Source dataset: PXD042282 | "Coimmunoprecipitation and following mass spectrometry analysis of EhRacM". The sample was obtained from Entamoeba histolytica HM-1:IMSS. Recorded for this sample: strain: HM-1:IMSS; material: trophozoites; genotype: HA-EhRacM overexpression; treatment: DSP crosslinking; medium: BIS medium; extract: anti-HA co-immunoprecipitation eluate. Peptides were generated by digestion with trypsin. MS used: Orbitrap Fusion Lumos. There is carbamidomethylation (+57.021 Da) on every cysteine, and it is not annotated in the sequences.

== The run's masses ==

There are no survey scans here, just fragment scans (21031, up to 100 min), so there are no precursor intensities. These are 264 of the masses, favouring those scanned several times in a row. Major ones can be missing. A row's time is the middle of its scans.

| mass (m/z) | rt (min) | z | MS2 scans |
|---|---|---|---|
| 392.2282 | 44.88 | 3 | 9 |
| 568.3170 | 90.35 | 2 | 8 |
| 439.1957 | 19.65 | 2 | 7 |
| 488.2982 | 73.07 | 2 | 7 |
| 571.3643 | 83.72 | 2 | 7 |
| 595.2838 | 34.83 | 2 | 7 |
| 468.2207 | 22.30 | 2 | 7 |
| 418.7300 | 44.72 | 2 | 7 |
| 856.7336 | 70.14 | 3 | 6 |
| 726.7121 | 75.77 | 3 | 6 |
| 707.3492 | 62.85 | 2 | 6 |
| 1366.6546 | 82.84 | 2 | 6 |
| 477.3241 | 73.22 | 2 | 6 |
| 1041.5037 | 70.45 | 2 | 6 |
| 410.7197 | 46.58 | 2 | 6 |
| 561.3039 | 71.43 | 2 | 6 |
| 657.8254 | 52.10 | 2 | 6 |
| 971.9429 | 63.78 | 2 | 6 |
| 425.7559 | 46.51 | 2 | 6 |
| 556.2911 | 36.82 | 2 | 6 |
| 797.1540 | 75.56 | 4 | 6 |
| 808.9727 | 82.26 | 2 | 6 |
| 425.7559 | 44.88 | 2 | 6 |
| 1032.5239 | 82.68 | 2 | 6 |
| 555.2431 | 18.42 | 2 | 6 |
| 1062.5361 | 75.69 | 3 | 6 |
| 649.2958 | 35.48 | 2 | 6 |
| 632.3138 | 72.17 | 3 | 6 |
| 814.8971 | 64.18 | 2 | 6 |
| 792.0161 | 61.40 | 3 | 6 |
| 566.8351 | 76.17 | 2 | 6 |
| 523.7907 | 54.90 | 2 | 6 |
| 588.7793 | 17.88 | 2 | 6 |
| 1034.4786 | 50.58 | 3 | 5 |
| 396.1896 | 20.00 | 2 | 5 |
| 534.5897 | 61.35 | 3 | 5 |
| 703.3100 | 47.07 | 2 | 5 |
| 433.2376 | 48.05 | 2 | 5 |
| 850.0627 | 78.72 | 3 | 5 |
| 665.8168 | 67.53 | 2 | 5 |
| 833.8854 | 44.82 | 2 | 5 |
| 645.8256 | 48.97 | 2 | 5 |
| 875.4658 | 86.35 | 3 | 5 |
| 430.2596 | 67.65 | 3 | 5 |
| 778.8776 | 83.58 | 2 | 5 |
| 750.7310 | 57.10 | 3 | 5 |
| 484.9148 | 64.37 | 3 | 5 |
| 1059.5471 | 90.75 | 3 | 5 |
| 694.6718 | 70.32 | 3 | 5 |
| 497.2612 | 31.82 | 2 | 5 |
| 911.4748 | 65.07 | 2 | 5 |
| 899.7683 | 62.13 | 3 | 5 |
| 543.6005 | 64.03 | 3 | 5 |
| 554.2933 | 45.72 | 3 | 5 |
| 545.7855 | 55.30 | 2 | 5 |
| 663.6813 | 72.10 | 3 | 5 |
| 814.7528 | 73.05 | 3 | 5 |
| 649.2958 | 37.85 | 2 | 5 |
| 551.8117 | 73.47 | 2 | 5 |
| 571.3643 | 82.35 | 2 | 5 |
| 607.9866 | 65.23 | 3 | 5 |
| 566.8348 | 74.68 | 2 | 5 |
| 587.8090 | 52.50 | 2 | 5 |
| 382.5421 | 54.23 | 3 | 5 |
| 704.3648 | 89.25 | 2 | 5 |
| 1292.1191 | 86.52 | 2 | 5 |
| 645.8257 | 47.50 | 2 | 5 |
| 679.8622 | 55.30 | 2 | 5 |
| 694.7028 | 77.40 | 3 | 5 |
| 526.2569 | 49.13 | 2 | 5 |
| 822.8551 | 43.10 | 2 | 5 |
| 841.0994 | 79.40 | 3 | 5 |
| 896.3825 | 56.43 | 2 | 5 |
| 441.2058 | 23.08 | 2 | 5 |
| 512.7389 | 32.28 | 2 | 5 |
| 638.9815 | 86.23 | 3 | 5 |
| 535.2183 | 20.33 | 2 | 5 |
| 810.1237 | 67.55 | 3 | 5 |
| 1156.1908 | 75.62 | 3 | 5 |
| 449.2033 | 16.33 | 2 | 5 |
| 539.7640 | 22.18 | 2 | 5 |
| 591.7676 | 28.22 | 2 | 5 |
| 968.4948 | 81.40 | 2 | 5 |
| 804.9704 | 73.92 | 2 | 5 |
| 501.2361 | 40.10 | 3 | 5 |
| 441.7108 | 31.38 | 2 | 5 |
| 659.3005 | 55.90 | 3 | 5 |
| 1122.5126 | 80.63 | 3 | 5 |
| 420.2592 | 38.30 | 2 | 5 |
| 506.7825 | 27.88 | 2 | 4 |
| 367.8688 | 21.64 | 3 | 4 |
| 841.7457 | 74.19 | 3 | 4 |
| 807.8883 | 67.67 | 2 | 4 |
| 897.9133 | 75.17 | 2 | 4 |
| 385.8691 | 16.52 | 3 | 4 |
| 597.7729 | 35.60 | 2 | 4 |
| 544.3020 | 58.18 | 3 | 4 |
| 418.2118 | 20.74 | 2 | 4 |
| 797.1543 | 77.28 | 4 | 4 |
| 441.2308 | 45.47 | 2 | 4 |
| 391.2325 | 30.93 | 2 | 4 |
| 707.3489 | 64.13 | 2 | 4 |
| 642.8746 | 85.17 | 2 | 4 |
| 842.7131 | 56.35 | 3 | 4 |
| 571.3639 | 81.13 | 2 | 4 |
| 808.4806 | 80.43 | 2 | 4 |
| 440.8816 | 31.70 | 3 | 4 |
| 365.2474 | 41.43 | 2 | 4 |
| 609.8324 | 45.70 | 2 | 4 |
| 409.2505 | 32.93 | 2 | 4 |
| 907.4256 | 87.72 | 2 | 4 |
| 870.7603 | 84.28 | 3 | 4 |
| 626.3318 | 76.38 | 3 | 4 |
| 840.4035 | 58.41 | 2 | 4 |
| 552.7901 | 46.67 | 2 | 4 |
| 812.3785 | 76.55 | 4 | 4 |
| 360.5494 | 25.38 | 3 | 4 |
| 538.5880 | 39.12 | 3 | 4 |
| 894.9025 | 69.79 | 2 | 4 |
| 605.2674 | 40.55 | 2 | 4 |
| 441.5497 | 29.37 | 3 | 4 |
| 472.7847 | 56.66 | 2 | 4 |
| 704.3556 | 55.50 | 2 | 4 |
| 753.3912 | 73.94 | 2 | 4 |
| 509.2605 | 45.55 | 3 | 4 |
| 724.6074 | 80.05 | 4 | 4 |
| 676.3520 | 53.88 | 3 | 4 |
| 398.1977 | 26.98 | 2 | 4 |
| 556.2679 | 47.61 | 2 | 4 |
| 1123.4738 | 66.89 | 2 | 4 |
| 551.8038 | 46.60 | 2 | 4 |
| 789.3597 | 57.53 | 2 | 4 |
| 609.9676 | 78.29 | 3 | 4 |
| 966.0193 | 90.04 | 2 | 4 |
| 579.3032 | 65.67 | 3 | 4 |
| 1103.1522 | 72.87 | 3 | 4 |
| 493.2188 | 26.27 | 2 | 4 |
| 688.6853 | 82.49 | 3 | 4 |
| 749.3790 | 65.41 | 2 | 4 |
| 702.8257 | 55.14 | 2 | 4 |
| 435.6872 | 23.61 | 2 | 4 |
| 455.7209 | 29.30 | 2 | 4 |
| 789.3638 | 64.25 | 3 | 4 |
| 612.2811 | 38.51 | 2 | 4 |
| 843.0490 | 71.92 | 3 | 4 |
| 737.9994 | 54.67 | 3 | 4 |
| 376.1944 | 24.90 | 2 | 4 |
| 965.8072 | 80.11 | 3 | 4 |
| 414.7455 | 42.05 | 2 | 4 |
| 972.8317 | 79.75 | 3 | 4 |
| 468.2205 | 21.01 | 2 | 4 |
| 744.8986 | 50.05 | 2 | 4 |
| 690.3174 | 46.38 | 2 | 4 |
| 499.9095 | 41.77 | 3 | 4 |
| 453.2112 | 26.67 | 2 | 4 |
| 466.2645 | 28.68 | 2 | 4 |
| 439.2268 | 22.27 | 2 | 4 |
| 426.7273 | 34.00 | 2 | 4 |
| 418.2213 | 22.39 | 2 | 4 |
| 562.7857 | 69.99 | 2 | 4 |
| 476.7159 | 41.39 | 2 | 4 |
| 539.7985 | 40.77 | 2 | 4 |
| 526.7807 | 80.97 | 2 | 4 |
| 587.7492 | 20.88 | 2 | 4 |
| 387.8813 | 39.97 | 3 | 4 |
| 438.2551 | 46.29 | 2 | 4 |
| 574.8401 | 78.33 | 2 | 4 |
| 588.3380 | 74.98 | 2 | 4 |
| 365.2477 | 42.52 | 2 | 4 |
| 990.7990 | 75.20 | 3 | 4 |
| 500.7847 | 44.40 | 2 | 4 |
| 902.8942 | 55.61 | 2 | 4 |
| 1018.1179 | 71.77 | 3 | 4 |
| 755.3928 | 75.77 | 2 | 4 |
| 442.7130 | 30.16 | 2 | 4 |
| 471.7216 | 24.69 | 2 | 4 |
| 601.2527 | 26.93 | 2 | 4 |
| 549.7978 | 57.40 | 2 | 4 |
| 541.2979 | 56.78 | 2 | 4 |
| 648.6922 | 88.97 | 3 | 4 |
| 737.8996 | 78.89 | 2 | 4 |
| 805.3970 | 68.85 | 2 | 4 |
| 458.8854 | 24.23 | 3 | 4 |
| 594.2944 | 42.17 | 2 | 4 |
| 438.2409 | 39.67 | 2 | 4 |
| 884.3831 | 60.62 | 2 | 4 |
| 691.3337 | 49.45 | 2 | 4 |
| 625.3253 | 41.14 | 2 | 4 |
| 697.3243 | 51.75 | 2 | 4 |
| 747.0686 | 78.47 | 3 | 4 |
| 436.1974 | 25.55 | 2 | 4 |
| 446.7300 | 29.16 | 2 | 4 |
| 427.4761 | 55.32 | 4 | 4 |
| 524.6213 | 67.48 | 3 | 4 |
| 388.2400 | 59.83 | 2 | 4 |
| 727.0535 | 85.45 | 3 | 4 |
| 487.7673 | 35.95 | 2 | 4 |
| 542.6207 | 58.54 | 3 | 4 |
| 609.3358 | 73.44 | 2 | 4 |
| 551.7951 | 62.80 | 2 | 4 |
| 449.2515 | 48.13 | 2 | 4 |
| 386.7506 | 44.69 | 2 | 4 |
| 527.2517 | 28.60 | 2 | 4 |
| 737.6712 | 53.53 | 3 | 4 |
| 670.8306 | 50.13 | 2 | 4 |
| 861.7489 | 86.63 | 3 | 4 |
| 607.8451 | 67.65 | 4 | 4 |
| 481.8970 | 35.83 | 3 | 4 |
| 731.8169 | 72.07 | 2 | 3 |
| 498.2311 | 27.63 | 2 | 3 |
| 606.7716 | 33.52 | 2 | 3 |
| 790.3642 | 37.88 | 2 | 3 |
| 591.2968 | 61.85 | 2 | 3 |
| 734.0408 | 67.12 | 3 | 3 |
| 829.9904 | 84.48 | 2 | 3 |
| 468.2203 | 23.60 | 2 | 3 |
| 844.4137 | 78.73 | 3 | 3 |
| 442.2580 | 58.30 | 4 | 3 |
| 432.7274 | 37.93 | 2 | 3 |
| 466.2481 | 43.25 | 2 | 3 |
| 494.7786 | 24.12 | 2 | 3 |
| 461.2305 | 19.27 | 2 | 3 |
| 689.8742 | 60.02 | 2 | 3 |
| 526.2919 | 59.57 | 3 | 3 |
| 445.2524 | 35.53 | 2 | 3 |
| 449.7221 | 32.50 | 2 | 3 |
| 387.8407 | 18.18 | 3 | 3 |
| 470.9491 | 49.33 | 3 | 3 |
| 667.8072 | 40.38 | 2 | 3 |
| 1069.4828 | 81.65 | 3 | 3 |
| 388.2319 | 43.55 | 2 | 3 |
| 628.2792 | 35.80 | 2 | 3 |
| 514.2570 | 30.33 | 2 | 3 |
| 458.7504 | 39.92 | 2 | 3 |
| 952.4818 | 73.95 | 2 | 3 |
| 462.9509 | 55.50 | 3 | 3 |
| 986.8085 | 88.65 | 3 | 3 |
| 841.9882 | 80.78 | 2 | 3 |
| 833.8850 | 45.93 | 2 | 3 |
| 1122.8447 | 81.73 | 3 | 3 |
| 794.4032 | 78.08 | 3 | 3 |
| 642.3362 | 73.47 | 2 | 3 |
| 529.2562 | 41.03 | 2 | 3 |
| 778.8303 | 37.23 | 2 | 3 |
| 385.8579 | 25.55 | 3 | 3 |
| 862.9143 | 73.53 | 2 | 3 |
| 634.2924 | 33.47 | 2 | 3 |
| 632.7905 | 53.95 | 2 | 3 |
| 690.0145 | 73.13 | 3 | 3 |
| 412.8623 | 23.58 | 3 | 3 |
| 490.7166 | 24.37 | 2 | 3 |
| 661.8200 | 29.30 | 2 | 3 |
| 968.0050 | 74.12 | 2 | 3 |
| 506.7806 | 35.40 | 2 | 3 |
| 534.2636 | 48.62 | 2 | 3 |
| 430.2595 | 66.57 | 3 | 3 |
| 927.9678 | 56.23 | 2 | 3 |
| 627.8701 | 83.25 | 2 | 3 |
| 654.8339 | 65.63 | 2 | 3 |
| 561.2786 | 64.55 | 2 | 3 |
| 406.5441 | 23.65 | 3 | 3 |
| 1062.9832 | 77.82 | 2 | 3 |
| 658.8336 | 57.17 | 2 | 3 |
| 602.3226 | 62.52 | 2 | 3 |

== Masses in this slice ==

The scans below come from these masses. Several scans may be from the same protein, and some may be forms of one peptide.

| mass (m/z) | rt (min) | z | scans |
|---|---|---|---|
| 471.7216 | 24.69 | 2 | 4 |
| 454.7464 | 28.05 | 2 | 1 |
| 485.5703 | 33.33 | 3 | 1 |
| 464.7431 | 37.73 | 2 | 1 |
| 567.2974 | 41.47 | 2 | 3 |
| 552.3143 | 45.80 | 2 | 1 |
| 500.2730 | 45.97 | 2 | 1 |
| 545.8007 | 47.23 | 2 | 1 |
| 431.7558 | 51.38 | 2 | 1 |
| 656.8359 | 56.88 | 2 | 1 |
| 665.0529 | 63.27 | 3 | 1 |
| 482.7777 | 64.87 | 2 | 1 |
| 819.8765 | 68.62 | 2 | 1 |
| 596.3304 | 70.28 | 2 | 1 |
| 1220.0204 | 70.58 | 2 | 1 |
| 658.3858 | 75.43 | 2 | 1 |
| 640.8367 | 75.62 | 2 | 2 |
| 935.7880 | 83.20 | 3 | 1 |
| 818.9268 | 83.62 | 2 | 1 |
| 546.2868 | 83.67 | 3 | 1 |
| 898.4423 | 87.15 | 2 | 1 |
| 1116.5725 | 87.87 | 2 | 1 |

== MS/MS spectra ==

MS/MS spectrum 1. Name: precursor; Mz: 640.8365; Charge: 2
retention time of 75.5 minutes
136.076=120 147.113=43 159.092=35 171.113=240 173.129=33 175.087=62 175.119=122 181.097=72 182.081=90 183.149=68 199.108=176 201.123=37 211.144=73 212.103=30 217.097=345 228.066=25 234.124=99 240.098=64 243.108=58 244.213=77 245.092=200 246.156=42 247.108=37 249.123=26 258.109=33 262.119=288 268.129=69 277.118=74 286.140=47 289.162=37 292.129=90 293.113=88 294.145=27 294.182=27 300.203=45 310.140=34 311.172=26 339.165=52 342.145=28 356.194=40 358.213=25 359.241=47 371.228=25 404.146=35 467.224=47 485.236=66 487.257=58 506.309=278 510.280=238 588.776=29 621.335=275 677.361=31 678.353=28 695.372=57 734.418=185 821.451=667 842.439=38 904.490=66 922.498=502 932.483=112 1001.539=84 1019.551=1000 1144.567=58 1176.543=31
Assignment: FNPTSLDFLAR
Match confidence: 0.99
Source protein: 3-ketoacyl-CoA synthase (EHI_111000, C4M5I2)
Ion assignments: 171.113 = internal PT-CO, 173.129 = internal SL-CO, 175.119 = y1, 181.097 = internal PT-H2O, 199.108 = internal PT, 201.123 = internal SL, 212.103 = internal NP, 234.124 = a2, 245.092 = b2-NH3, 246.156 = y2, 262.119 = b2, 268.129 = internal PTS-H2O, 286.140 = internal PTS, 311.172 = y5^2, 342.145 = b3-NH3, 359.241 = y3, 506.309 = y4, 510.280 = y9^2, 621.335 = y5, 734.418 = y6, 821.451 = y7, 904.490 = y8-H2O, 922.498 = y8, 1001.539 = y9-H2O, 1019.551 = y9

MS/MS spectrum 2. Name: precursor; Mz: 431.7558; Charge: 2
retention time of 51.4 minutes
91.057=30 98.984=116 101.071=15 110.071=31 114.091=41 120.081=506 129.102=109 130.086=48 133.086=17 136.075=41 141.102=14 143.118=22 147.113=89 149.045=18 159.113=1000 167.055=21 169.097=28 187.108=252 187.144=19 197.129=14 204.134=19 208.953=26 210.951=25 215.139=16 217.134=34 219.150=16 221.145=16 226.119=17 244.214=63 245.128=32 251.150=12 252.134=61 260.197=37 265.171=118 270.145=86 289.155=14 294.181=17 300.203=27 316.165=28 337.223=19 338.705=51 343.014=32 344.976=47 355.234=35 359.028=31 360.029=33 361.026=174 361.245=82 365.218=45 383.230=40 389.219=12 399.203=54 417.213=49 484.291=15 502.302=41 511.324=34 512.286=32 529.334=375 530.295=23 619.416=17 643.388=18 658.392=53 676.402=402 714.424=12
Assignment: SVFPATIK
Match confidence: 0.98
Source protein: 60S ribosomal protein L13, putative (EHI_187150, C4LVT2)
Ion assignments: 120.081 = imm. F, 129.102 = y1-H2O, 130.086 = y1-NH3, 147.113 = y1, 159.113 = a2, 169.097 = b2-H2O, 187.108 = b2, 187.144 = internal TI-CO, 197.129 = internal TI-H2O, 215.139 = internal TI, 217.134 = internal FP-CO, 245.128 = internal FP, 252.134 = internal PAT-H2O, 260.197 = y2, 265.171 = y5^2, 270.145 = internal PAT, 316.165 = b3-H2O, 338.705 = y6^2, 361.245 = y3, 383.230 = internal PATI, 417.213 = internal FPAT, 511.324 = y5-H2O, 529.334 = y5, 658.392 = y6-H2O, 676.402 = y6

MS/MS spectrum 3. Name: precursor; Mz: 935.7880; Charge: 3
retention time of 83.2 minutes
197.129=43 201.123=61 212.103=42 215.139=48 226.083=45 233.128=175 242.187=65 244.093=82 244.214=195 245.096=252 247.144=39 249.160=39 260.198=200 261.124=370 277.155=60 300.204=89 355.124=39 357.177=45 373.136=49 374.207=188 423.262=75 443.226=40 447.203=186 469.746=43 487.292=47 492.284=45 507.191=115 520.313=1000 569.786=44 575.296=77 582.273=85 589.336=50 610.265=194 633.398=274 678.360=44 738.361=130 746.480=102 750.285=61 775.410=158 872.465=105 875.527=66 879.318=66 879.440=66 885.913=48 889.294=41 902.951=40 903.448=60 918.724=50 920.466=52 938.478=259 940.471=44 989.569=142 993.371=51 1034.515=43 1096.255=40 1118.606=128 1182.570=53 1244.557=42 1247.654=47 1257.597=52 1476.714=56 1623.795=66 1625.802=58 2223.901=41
Assignment: SLKPYWYPM(ox)FDNEENEILPYLK
Match confidence: 0.99
Source protein: 3-ketoacyl-CoA synthase (EHI_111000, C4M5I2)
Ion assignments: 201.123 = b2, 226.083 = internal NE-H2O, 233.128 = internal PY-CO, 242.187 = y2-H2O, 244.093 = internal NE, 245.096 = internal PM(ox), 249.160 = internal YL-CO, 260.198 = y2, 261.124 = internal PY, 277.155 = internal YL, 355.124 = internal NEE-H2O, 357.177 = internal NEI, 373.136 = internal NEE, 374.207 = internal LPY, 423.262 = y3, 447.203 = internal PYW, 469.746 = b7^2, 487.292 = internal ILPY, 507.191 = internal PM(ox)FD, 520.313 = y4, 575.296 = internal KPYW, 589.336 = b5, 610.265 = internal PYWY, 633.398 = y5, 746.480 = y6, 775.410 = b6, 875.527 = y7, 885.913 = y14^2, 920.466 = b7-H2O, 938.478 = b7, 989.569 = y8, 1118.606 = y9, 1182.570 = b9, 1247.654 = y10, 1476.714 = y12, 1623.795 = y13

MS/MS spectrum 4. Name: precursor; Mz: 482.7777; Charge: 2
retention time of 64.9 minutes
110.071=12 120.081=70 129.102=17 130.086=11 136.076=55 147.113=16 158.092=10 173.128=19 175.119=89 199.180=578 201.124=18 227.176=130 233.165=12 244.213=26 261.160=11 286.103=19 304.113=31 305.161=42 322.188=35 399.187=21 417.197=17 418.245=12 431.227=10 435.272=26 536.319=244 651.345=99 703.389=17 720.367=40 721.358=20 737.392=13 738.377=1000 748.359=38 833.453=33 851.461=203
Assignment: LLSDTLFR
Match confidence: 0.99
Source protein: 3-ketoacyl-CoA synthase (EHI_111000, C4M5I2)
Ion assignments: 120.081 = imm. F, 158.092 = y1-NH3, 173.128 = internal LS-CO, 175.119 = y1, 199.180 = a2, 201.124 = internal LS, 227.176 = b2, 233.165 = internal LF-CO, 261.160 = internal LF, 286.103 = internal SDT-H2O, 304.113 = internal SDT, 305.161 = y2-NH3, 322.188 = y2, 417.197 = internal LSDT, 418.245 = y3-NH3, 435.272 = y3, 536.319 = y4, 651.345 = y5, 720.367 = y6-H2O, 721.358 = y6-NH3, 738.377 = y6, 833.453 = y7-H2O, 851.461 = y7

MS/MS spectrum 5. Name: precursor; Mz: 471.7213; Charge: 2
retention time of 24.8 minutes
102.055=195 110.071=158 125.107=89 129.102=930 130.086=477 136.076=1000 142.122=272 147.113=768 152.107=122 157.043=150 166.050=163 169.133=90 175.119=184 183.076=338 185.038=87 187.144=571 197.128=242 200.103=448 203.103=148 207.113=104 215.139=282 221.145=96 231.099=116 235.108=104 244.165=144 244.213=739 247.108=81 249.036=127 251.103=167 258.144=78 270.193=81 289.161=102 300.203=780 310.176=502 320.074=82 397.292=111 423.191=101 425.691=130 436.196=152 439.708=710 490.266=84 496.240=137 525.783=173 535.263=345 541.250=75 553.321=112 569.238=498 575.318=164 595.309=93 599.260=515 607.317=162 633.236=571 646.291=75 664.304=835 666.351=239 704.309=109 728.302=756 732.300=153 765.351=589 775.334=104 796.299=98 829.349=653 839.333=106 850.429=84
Assignment: LTEYM(ox)NR
Match confidence: 0.99
Source protein: 60S ribosomal protein L13, putative (EHI_187150, C4LVT2)
Ion assignments: 102.055 = imm. E, 136.076 = imm. Y, 175.119 = y1, 187.144 = a2, 197.128 = b2-H2O, 215.139 = b2, 289.161 = y2, 436.196 = y3, 535.263 = y4-CH4SO, 599.260 = y4, 664.304 = y5-CH4SO, 728.302 = y5, 765.351 = y6-CH4SO, 829.349 = y6

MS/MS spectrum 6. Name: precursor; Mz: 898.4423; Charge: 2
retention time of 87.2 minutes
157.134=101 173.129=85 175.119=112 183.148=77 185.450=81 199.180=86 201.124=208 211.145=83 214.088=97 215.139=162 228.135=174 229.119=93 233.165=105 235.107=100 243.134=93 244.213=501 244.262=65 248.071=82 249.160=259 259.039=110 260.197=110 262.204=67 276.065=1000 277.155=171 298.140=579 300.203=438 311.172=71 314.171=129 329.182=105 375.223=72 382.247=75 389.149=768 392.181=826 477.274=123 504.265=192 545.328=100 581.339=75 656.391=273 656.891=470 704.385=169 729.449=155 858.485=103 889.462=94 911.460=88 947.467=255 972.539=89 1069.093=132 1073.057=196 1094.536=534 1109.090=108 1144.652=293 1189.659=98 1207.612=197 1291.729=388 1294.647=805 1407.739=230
Assignment: DCLISLFDQSIEEVK
Match confidence: 0.99
Source protein: Zinc finger domain containing protein (EHI_058540, C4M5G0)
Ion assignments: 248.071 = a2, 276.065 = b2, 311.172 = internal QSI-H2O, 329.182 = internal QSI, 375.223 = y3, 389.149 = b3, 504.265 = y4, 704.385 = y6, 947.467 = y8, 1094.536 = y9, 1207.612 = y10, 1294.647 = y11, 1407.739 = y12

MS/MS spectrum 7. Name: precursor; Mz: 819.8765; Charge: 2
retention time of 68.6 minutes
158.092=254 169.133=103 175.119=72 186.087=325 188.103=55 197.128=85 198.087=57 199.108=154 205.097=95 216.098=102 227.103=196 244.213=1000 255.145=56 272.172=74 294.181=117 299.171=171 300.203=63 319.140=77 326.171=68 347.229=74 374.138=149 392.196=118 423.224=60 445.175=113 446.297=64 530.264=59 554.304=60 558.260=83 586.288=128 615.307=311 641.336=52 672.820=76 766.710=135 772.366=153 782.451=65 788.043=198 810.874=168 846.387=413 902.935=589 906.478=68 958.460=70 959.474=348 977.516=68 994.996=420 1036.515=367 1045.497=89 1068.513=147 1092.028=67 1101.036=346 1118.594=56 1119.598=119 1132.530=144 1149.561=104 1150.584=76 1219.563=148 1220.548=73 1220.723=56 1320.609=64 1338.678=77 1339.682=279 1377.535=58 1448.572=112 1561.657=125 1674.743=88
Assignment: FGNTSSSSVWYEFK
Match confidence: 0.90
Source protein: 3-ketoacyl-CoA synthase (EHI_111000, C4M5I2)
Ion assignments: 205.097 = b2, 294.181 = y2, 319.140 = b3, 423.224 = y3, 558.260 = y9-NH3^2, 586.288 = y4, 772.366 = y5, 810.874 = prec-H2O^2, 958.460 = y7, 1045.497 = y8, 1132.530 = y9, 1219.563 = y10, 1320.609 = y11
Probably mixed in: NAIGYSDDIEIVSIK (2+, m/z 818.93): 186.087 = b2, 299.171 = b3, 347.229 = y3, 446.297 = y4, 1118.594 = y10, 1338.678 = y12

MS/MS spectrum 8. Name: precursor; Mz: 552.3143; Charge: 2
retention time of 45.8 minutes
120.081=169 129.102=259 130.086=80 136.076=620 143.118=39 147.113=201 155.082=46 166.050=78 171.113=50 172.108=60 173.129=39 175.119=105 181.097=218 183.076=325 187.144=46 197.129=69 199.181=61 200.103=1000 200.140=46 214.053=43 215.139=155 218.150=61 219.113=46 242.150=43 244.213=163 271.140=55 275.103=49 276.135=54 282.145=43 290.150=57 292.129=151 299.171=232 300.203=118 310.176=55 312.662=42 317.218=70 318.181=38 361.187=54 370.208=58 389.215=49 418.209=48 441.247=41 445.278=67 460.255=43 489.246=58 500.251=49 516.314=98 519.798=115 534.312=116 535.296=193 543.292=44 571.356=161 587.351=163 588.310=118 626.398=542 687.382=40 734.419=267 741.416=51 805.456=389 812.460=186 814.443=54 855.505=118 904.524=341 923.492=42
Assignment: AQVAFAAQVAK
Match confidence: 0.99
Source protein: 60S ribosomal protein L13, putative (EHI_187150, C4LVT2)
Ion assignments: 120.081 = imm. F, 129.102 = y1-H2O, 130.086 = y1-NH3, 143.118 = internal VA-CO, 147.113 = y1, 171.113 = internal VA, 172.108 = a2, 183.076 = b2-NH3, 200.103 = b2, 200.140 = y2-H2O, 218.150 = y2, 219.113 = internal AF, 271.140 = internal AAQ, 282.145 = b3-NH3, 290.150 = internal AFA, 299.171 = b3, 317.218 = y3, 318.181 = internal VAF, 361.187 = internal AFAA, 370.208 = b4, 389.215 = internal VAFA, 418.209 = internal FAAQ, 445.278 = y4, 500.251 = b5-NH3, 516.314 = y5, 587.351 = y6, 588.310 = b6, 734.419 = y7, 805.456 = y8, 904.524 = y9

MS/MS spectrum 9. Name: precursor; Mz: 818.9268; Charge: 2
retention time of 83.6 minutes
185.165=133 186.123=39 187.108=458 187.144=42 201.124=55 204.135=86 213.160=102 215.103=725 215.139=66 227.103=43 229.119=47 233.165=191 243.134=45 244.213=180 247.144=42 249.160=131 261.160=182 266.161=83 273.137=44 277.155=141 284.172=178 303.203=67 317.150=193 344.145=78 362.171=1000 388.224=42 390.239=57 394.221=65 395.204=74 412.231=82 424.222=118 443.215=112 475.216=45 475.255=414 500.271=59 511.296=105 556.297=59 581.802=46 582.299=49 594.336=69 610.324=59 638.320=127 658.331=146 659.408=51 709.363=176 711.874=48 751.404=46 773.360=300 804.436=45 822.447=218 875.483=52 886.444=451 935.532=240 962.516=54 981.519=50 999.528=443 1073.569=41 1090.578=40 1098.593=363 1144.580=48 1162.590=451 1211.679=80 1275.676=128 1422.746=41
Assignment: DVFLYLIDM(ox)VQHK
Match confidence: 0.99
Source protein: 3-ketoacyl-CoA synthase (EHI_111000, C4M5I2)
Ion assignments: 187.108 = a2, 201.124 = internal ID-CO, 215.103 = b2, 229.119 = internal ID, 233.165 = internal FL-CO, 247.144 = internal VF, 249.160 = internal LY-CO, 261.160 = internal FL, 266.161 = y2-H2O, 277.155 = internal LY, 284.172 = y2, 362.171 = b3, 390.239 = internal LYL, 394.221 = y3-H2O, 395.204 = y3-NH3, 412.231 = y3, 424.222 = internal FLY, 475.255 = b4, 500.271 = y8^2, 511.296 = y4, 581.802 = y9^2, 582.299 = y9^2 13C, 594.336 = y5-CH4SO, 610.324 = a5, 638.320 = b5, 658.331 = y5, 709.363 = y6-CH4SO, 711.874 = y11^2, 751.404 = b6, 773.360 = y6, 822.447 = y7-CH4SO, 886.444 = y7, 935.532 = y8-CH4SO, 981.519 = y8-H2O, 999.528 = y8, 1098.593 = y9-CH4SO, 1144.580 = y9-H2O, 1162.590 = y9, 1211.679 = y10-CH4SO, 1275.676 = y10, 1422.746 = y11

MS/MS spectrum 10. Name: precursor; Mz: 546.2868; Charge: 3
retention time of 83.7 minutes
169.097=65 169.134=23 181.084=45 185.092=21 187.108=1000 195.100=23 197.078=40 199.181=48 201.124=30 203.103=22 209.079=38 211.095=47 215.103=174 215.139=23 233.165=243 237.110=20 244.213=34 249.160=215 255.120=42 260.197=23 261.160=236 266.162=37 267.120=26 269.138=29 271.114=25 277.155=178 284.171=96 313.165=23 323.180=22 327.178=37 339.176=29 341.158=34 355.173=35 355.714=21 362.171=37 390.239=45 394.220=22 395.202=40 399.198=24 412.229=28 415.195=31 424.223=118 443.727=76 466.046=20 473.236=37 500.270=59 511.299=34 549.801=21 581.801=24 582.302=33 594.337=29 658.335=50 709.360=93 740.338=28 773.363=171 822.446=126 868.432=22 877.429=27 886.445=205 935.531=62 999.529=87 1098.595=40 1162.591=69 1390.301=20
Same neutral mass as scan 9, in a different charge state and at about the same time. The peaks in common include that scan's y4, y5, y6, y7, y8, y8^2, y9 and y9^2.
Assignment: DVFLYLIDM(ox)VQHK
Match confidence: 0.99
Source protein: 3-ketoacyl-CoA synthase (EHI_111000, C4M5I2)
Ion assignments: 187.108 = a2, 215.103 = b2, 233.165 = internal FL-CO, 249.160 = internal LY-CO, 261.160 = internal FL, 266.162 = y2-H2O, 277.155 = internal LY, 284.171 = y2, 362.171 = b3, 390.239 = internal LYL, 394.220 = y3-H2O, 395.202 = y3-NH3, 412.229 = y3, 424.223 = internal FLY, 443.727 = y7^2, 500.270 = y8^2, 511.299 = y4, 549.801 = y9-CH4SO^2, 581.801 = y9^2, 582.302 = y9^2 13C, 594.337 = y5-CH4SO, 658.335 = y5, 709.360 = y6-CH4SO, 773.363 = y6, 822.446 = y7-CH4SO, 868.432 = y7-H2O, 886.445 = y7, 935.531 = y8-CH4SO, 999.529 = y8, 1098.595 = y9-CH4SO, 1162.591 = y9

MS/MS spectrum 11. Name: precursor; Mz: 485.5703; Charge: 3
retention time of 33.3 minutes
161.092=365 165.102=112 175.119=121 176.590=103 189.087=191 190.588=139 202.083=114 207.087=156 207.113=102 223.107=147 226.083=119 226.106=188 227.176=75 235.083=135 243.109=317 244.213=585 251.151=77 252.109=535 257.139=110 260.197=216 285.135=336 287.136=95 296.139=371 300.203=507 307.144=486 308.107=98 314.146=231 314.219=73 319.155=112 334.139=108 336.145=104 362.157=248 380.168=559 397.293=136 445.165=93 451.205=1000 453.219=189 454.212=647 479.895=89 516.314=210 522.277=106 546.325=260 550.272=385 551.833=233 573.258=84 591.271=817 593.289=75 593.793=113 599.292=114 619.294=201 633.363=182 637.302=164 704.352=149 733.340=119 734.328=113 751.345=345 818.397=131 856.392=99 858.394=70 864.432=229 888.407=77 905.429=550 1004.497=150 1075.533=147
Assignment: HNQAVSNIHFCK
Match confidence: 0.99
Source protein: 60S ribosomal protein L13, putative (EHI_187150, C4LVT2)
Ion assignments: 190.588 = b3^2, 202.083 = internal SN, 226.106 = b4^2, 235.083 = b2-NH3, 243.109 = internal NQ, 251.151 = internal IH, 252.109 = b2, 257.139 = internal HF-CO, 285.135 = internal HF, 296.139 = y4^2, 307.144 = y2, 308.107 = internal FC, 314.146 = internal NQA, 319.155 = b6^2, 362.157 = b3-H2O, 380.168 = b3, 445.165 = internal HFC, 451.205 = b4, 453.219 = y7^2, 454.212 = y3, 479.895 = prec-NH3^3, 522.277 = a5, 550.272 = b5, 573.258 = y4-H2O, 591.271 = y4, 593.289 = y10-H2O^2, 593.793 = y10-NH3^2, 619.294 = b6-H2O, 637.302 = b6, 704.352 = y5, 733.340 = b7-H2O, 734.328 = b7-NH3, 751.345 = b7, 818.397 = y6, 864.432 = b8, 888.407 = y7-NH3, 905.429 = y7, 1004.497 = y8, 1075.533 = y9

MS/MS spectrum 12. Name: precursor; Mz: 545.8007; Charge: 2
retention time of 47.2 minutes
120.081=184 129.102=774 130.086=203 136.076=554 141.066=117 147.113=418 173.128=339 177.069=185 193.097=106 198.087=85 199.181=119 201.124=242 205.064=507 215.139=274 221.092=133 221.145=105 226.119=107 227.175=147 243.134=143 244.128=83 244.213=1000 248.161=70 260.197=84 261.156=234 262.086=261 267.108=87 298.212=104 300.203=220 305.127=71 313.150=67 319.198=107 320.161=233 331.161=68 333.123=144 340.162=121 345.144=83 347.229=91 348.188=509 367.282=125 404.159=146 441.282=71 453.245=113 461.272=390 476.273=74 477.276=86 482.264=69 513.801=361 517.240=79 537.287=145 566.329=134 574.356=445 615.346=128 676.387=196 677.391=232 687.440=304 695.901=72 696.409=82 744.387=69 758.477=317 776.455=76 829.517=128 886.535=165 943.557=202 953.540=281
Assignment: M(ox)GGAAILLSNK
Match confidence: 0.99
Source protein: 3-ketoacyl-CoA synthase (EHI_111000, C4M5I2)
Ion assignments: 129.102 = y1-H2O, 130.086 = y1-NH3, 141.066 = b2-CH4SO, 147.113 = y1, 177.069 = a2, 198.087 = b3-CH4SO, 205.064 = b2, 244.128 = y2-NH3, 261.156 = y2, 262.086 = b3, 298.212 = internal AIL, 305.127 = a4, 331.161 = y3-NH3, 333.123 = b4, 340.162 = b5-CH4SO, 348.188 = y3, 404.159 = b5, 453.245 = b6-CH4SO, 461.272 = y4, 513.801 = prec-CH4SO^2, 517.240 = b6, 537.287 = prec-NH3^2, 566.329 = b7-CH4SO, 574.356 = y5, 687.440 = y6, 758.477 = y7, 829.517 = y8, 886.535 = y9, 943.557 = y10

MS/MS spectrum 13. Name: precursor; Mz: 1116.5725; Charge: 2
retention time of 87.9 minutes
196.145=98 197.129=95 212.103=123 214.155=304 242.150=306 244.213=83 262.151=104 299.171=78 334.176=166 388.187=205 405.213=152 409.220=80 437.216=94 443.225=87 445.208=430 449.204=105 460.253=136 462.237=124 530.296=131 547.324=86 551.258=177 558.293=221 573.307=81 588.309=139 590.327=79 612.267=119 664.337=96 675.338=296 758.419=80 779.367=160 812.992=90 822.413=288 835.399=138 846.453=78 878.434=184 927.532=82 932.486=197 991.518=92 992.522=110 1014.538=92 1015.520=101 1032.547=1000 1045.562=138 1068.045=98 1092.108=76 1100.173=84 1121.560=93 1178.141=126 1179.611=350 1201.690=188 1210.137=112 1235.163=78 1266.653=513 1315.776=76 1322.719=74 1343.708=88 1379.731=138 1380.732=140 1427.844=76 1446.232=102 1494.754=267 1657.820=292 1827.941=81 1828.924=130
Assignment: QLYGLYDLSFPIFSQQNAK
Match confidence: 0.99
Source protein: 3-ketoacyl-CoA synthase (EHI_111000, C4M5I2)
Ion assignments: 214.155 = a2, 242.150 = b2, 334.176 = internal LYG, 388.187 = b3-NH3, 405.213 = b3, 443.225 = y4-NH3, 445.208 = b4-NH3, 449.204 = internal GLYD, 460.253 = y4, 462.237 = b4, 558.293 = b5-NH3, 573.307 = internal PIFSQ, 588.309 = y5, 675.338 = y6, 822.413 = y7, 835.399 = b7-H2O, 1014.538 = y9-H2O, 1015.520 = y9-NH3, 1032.547 = y9, 1179.611 = y10, 1266.653 = y11, 1379.731 = y12, 1380.732 = y12 13C, 1494.754 = y13, 1657.820 = y14, 1827.941 = y16

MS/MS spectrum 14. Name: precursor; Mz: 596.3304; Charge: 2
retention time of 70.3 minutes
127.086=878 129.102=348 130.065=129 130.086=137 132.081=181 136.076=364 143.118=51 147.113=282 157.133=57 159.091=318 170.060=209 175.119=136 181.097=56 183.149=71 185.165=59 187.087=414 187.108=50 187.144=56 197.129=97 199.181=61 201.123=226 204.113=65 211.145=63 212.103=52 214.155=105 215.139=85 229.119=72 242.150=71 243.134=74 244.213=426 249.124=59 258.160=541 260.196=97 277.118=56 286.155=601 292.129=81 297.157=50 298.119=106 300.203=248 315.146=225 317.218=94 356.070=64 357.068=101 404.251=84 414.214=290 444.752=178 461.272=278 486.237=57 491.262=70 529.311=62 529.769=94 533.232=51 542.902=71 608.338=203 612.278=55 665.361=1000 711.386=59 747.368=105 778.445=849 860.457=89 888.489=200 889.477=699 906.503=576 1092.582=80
Assignment: VWQIGFGSGLK
Match confidence: 0.99
Source protein: 3-ketoacyl-CoA synthase (EHI_111000, C4M5I2)
Ion assignments: 129.102 = y1-H2O, 130.086 = y1-NH3, 147.113 = y1, 159.091 = imm. W, 214.155 = internal QI-CO, 242.150 = internal QI, 258.160 = a2, 260.196 = y2, 286.155 = b2, 292.129 = internal FGS, 315.146 = internal WQ, 317.218 = y3, 404.251 = y4, 414.214 = b3, 444.752 = y9-H2O^2, 461.272 = y5, 608.338 = y6, 665.361 = y7, 778.445 = y8, 888.489 = y9-H2O, 889.477 = y9-NH3, 906.503 = y9, 1092.582 = y10

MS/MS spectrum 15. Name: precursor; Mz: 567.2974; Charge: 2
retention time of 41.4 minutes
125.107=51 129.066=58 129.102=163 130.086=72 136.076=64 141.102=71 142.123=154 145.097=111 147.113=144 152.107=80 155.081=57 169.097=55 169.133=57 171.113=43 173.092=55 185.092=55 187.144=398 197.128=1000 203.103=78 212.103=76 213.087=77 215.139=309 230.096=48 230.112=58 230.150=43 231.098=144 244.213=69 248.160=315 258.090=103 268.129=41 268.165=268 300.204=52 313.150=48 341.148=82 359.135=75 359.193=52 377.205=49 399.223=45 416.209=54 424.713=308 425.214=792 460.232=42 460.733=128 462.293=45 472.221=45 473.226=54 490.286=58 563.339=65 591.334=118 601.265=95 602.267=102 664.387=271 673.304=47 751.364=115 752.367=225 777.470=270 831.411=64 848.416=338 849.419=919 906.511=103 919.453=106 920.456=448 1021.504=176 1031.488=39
Assignment: LTAPCTLETK
Match confidence: 0.99
Source protein: 60S ribosomal protein L13, putative (EHI_187150, C4LVT2)
Ion assignments: 129.102 = y1-H2O, 130.086 = y1-NH3, 147.113 = y1, 187.144 = a2, 197.128 = b2-H2O, 215.139 = b2, 230.150 = y2-H2O, 248.160 = y2, 268.165 = b3-H2O, 359.135 = internal PCT, 359.193 = y3-H2O, 377.205 = y3, 424.713 = y7^2, 460.232 = y8^2, 472.221 = internal PCTL, 490.286 = y4, 591.334 = y5, 601.265 = internal PCTLE, 751.364 = y6, 848.416 = y7, 919.453 = y8

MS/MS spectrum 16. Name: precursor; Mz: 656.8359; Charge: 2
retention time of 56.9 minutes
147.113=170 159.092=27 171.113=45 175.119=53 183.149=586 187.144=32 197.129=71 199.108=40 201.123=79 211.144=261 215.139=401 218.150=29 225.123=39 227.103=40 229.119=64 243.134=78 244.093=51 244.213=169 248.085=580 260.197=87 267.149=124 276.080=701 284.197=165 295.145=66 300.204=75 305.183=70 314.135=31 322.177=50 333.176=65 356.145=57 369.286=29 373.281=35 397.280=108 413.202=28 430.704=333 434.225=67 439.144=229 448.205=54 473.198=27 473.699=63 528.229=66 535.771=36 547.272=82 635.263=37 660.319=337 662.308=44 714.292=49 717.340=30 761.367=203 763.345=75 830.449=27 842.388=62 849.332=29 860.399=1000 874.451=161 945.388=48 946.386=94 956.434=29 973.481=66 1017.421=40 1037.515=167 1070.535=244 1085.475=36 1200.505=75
Assignment: EIPLPTDVDGEK
Match confidence: 0.99
Source protein: Heat shock protein, Hsp20 family (EHI_125830, A0A8U0WPM5)
Ion assignments: 147.113 = y1, 215.139 = a2, 225.123 = b2-H2O, 243.134 = b2, 314.135 = internal PTD, 322.177 = b3-H2O, 333.176 = y3, 413.202 = internal PTDV, 430.704 = y8^2, 448.205 = y4, 528.229 = internal PTDVD, 535.771 = y10^2, 547.272 = y5, 763.345 = y7, 842.388 = y8-H2O, 860.399 = y8, 973.481 = y9, 1037.515 = b10, 1070.535 = y10

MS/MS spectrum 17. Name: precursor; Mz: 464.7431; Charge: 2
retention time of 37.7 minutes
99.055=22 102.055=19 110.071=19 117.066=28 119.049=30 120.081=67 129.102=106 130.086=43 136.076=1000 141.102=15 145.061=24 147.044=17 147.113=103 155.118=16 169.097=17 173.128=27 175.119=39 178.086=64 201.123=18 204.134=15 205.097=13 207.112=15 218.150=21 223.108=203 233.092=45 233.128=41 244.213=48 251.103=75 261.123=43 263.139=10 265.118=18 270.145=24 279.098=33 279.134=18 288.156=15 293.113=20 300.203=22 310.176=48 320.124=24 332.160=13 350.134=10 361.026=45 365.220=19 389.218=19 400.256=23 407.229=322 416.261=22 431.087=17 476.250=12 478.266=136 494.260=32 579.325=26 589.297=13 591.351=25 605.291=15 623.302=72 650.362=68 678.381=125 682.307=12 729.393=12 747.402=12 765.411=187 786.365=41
Assignment: YSSIAPYK
Match confidence: 0.99
Source protein: 3-ketoacyl-CoA synthase (EHI_111000, C4M5I2)
Ion assignments: 129.102 = y1-H2O, 130.086 = y1-NH3, 136.076 = imm. Y, 141.102 = internal AP-CO, 147.113 = y1, 169.097 = internal AP, 173.128 = internal SI-CO, 201.123 = internal SI, 223.108 = a2, 233.092 = b2-H2O, 233.128 = internal PY-CO, 251.103 = b2, 261.123 = internal PY, 270.145 = internal SSI-H2O, 288.156 = internal SSI, 310.176 = y2, 320.124 = b3-H2O, 332.160 = internal APY, 389.218 = y3-H2O, 407.229 = y3, 478.266 = y4, 591.351 = y5, 678.381 = y6, 747.402 = y7-H2O, 765.411 = y7
Probably mixed in: GSYEEFAK (2+, m/z 465.71): 145.061 = b2, 218.150 = y2, 365.220 = y3, 494.260 = y4, 623.302 = y5, 786.365 = y6

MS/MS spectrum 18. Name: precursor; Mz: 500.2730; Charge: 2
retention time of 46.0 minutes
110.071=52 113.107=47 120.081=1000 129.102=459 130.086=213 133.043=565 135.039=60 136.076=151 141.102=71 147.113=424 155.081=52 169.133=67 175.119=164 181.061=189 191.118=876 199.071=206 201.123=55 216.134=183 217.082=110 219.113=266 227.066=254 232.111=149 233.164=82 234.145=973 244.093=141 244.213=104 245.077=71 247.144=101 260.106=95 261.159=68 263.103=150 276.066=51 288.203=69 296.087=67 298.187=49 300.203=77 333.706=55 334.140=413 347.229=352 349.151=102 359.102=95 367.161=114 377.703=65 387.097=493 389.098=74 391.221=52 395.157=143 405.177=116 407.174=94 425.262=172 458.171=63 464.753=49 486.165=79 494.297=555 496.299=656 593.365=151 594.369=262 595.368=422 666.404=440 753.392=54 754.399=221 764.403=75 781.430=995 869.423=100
Assignment: AFDAVAHLR
Match confidence: 0.99
Source protein: 60S ribosomal protein L13, putative (EHI_187150, C4LVT2)
Ion assignments: 110.071 = imm. H, 120.081 = imm. F, 175.119 = y1, 191.118 = a2, 219.113 = b2, 263.103 = internal FD, 288.203 = y2, 298.187 = y5^2, 333.706 = y6^2, 334.140 = b3, 391.221 = y7^2, 405.177 = b4, 425.262 = y3, 464.753 = y8^2, 496.299 = y4, 595.368 = y5, 666.404 = y6, 764.403 = y7-NH3, 781.430 = y7
Probably mixed in: EDCVFLSK (2+, m/z 499.24): 147.113 = y1, 234.145 = y2, 245.077 = b2, 347.229 = y3, 494.297 = y4, 593.365 = y5, 753.392 = y6

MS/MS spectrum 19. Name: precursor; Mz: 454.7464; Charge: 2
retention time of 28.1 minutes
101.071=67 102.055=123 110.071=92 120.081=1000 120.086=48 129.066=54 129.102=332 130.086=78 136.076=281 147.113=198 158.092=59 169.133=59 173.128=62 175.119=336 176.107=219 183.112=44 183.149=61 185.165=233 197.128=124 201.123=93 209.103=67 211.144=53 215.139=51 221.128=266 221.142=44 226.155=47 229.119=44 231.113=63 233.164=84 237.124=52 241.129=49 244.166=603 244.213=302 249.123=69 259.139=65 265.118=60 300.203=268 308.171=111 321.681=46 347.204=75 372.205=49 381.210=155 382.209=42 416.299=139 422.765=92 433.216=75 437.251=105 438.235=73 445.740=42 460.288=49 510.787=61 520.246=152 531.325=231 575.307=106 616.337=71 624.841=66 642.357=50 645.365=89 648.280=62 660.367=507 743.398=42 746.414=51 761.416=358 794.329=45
Assignment: FTEDIKR
Match confidence: 0.95
Source protein: 3-ketoacyl-CoA synthase (EHI_111000, C4M5I2)
Ion assignments: 102.055 = imm. E, 120.081 = imm. F, 158.092 = y1-NH3, 175.119 = y1, 221.128 = a2, 231.113 = b2-H2O, 249.123 = b2, 321.681 = y5-H2O^2, 372.205 = y6-H2O^2, 381.210 = y6^2, 416.299 = y3, 445.740 = prec-H2O^2, 531.325 = y4, 642.357 = y5-H2O, 660.367 = y5, 743.398 = y6-H2O, 761.416 = y6

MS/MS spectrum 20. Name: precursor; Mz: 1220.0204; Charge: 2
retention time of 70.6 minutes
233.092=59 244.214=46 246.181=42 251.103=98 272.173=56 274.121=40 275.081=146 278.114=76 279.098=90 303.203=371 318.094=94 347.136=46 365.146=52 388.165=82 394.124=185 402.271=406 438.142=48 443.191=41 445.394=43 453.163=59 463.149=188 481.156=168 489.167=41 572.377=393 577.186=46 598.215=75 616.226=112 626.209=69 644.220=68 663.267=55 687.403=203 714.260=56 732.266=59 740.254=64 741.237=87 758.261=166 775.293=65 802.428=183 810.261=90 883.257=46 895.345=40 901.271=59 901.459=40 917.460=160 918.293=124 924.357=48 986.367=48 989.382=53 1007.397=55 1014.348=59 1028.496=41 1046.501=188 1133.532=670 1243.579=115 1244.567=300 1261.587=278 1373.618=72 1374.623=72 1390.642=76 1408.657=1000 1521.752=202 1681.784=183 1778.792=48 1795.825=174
Assignment: YDDSYNCIFQSEDDDGIVGVK
Match confidence: 0.99
Source protein: 3-ketoacyl-CoA synthase (EHI_111000, C4M5I2)
Ion assignments: 246.181 = y2, 251.103 = a2, 274.121 = internal CI, 275.081 = internal NC, 278.114 = internal YN, 279.098 = b2, 303.203 = y3, 318.094 = internal DDS, 347.136 = internal SYN-H2O, 365.146 = internal SYN, 388.165 = internal NCI, 394.124 = b3, 402.271 = y4, 438.142 = internal YNC, 453.163 = a4, 463.149 = b4-H2O, 481.156 = b4, 572.377 = y6, 616.226 = a5, 626.209 = b5-H2O, 644.220 = b5, 687.403 = y7, 740.254 = b6-H2O, 741.237 = b6-NH3, 758.261 = b6, 802.428 = y8, 901.271 = b7-NH3, 917.460 = y9, 918.293 = b7, 1014.348 = b8-NH3, 1028.496 = y10-H2O, 1046.501 = y10, 1133.532 = y11, 1243.579 = y12-H2O, 1244.567 = y12-NH3, 1261.587 = y12, 1390.642 = y13-H2O, 1408.657 = y13, 1521.752 = y14, 1681.784 = y15, 1778.792 = y16-NH3, 1795.825 = y16

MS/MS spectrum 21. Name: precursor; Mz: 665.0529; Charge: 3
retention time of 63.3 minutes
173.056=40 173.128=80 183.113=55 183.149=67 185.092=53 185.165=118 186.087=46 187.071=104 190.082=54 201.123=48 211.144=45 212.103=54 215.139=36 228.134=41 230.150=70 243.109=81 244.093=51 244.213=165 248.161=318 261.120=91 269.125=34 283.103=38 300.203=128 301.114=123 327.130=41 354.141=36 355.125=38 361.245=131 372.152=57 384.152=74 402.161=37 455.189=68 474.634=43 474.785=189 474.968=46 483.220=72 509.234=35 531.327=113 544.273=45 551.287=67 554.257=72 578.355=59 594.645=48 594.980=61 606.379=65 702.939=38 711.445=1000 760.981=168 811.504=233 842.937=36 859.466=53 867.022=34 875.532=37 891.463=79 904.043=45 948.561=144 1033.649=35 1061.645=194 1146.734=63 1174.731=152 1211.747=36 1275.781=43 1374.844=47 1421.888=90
Assignment: VPNPQLLSVLVSLLVNCK
Match confidence: 0.25
Lower-ranked matches: KLPTENSGHSIVKQILTK (0.10); none of these (0.65)
The evidence is split between these peptides.
Source protein: Uncharacterized protein (EHI_011060, C4MBC2), if the peptide is right
Ion assignments under the best match: 948.561 = b9, 1061.645 = b10

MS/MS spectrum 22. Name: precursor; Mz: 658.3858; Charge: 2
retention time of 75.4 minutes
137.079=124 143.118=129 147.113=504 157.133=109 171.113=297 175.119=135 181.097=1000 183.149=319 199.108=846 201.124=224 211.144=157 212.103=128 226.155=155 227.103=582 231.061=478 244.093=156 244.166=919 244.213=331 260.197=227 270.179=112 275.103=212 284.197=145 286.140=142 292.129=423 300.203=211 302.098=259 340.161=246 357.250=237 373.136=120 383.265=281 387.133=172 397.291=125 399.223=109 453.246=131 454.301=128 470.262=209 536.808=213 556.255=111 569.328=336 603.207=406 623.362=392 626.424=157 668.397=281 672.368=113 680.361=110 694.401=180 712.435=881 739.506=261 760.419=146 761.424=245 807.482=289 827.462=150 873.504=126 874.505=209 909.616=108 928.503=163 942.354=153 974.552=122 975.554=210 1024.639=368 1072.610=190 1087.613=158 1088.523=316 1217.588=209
Assignment: YQDGILAVVIPK
Match confidence: 0.99
Source protein: Heat shock protein, Hsp20 family (EHI_125830, A0A8U0WPM5)
Ion assignments: 147.113 = y1, 226.155 = y2-H2O, 244.166 = y2, 270.179 = internal AVV, 275.103 = b2-NH3, 284.197 = internal GIL, 286.140 = internal DGI, 292.129 = b2, 357.250 = y3, 383.265 = internal LAVV, 399.223 = internal DGIL, 626.424 = y6, 739.506 = y7, 909.616 = y9, 1024.639 = y10, 1072.610 = b10

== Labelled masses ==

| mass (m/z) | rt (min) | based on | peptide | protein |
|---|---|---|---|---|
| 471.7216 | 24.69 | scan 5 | LTEYM(ox)NR | 60S ribosomal protein L13, putative (C4LVT2) |
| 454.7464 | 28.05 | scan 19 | FTEDIKR | 3-ketoacyl-CoA synthase (C4M5I2) |
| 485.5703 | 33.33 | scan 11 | HNQAVSNIHFCK | 60S ribosomal protein L13, putative (C4LVT2) |
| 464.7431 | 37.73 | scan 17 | YSSIAPYK | 3-ketoacyl-CoA synthase (C4M5I2) |
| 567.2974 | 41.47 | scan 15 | LTAPCTLETK | 60S ribosomal protein L13, putative (C4LVT2) |
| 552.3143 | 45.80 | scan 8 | AQVAFAAQVAK | 60S ribosomal protein L13, putative (C4LVT2) |
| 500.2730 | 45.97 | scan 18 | AFDAVAHLR | 60S ribosomal protein L13, putative (C4LVT2) |
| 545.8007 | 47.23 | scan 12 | M(ox)GGAAILLSNK | 3-ketoacyl-CoA synthase (C4M5I2) |
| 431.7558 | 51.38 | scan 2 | SVFPATIK | 60S ribosomal protein L13, putative (C4LVT2) |
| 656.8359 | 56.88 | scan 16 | EIPLPTDVDGEK | Heat shock protein, Hsp20 family (A0A8U0WPM5) |
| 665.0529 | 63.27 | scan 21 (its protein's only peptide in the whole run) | VPNPQLLSVLVSLLVNCK (only a guess) | Uncharacterized protein (C4MBC2), if the peptide is right (rests on one peptide) |
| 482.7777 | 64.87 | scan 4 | LLSDTLFR | 3-ketoacyl-CoA synthase (C4M5I2) |
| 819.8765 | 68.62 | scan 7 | FGNTSSSSVWYEFK | 3-ketoacyl-CoA synthase (C4M5I2) |
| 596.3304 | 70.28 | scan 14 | VWQIGFGSGLK | 3-ketoacyl-CoA synthase (C4M5I2) |
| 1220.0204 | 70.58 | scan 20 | YDDSYNCIFQSEDDDGIVGVK | 3-ketoacyl-CoA synthase (C4M5I2) |
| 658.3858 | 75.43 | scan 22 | YQDGILAVVIPK | Heat shock protein, Hsp20 family (A0A8U0WPM5) |
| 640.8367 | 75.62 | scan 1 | FNPTSLDFLAR | 3-ketoacyl-CoA synthase (C4M5I2) |
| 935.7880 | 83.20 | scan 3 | SLKPYWYPM(ox)FDNEENEILPYLK | 3-ketoacyl-CoA synthase (C4M5I2) |
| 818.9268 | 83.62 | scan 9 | DVFLYLIDM(ox)VQHK | 3-ketoacyl-CoA synthase (C4M5I2) |
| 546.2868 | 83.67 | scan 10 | DVFLYLIDM(ox)VQHK | 3-ketoacyl-CoA synthase (C4M5I2) |
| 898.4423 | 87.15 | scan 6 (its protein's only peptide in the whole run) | DCLISLFDQSIEEVK | Zinc finger domain containing protein (C4M5G0) (rests on one peptide) |
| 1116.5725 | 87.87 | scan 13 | QLYGLYDLSFPIFSQQNAK | 3-ketoacyl-CoA synthase (C4M5I2) |

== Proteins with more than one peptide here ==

- Scans 1, 3, 4, 7, 9, 10, 12, 13, 14, 17, 19 and 20: 11 peptides of 3-ketoacyl-CoA synthase (EHI_111000, C4M5I2). These scans cover residues 10-31, 66-84, 135-152, 291-309, 312-319, 331-351, 380-392, 447-460 and 474-484 of its 494 residues.
- Scans 2, 5, 8, 11, 15 and 18: 6 peptides of 60S ribosomal protein L13, putative (EHI_187150, C4LVT2). These scans cover residues 3-14, 43-50, 114-120, 199-209, 239-248 and 256-264 of its 291 residues.
- Scans 16 and 22: 2 peptides of Heat shock protein, Hsp20 family (EHI_125830, A0A8U0WPM5). These scans cover residues 100-111 and 116-127 of its 139 residues.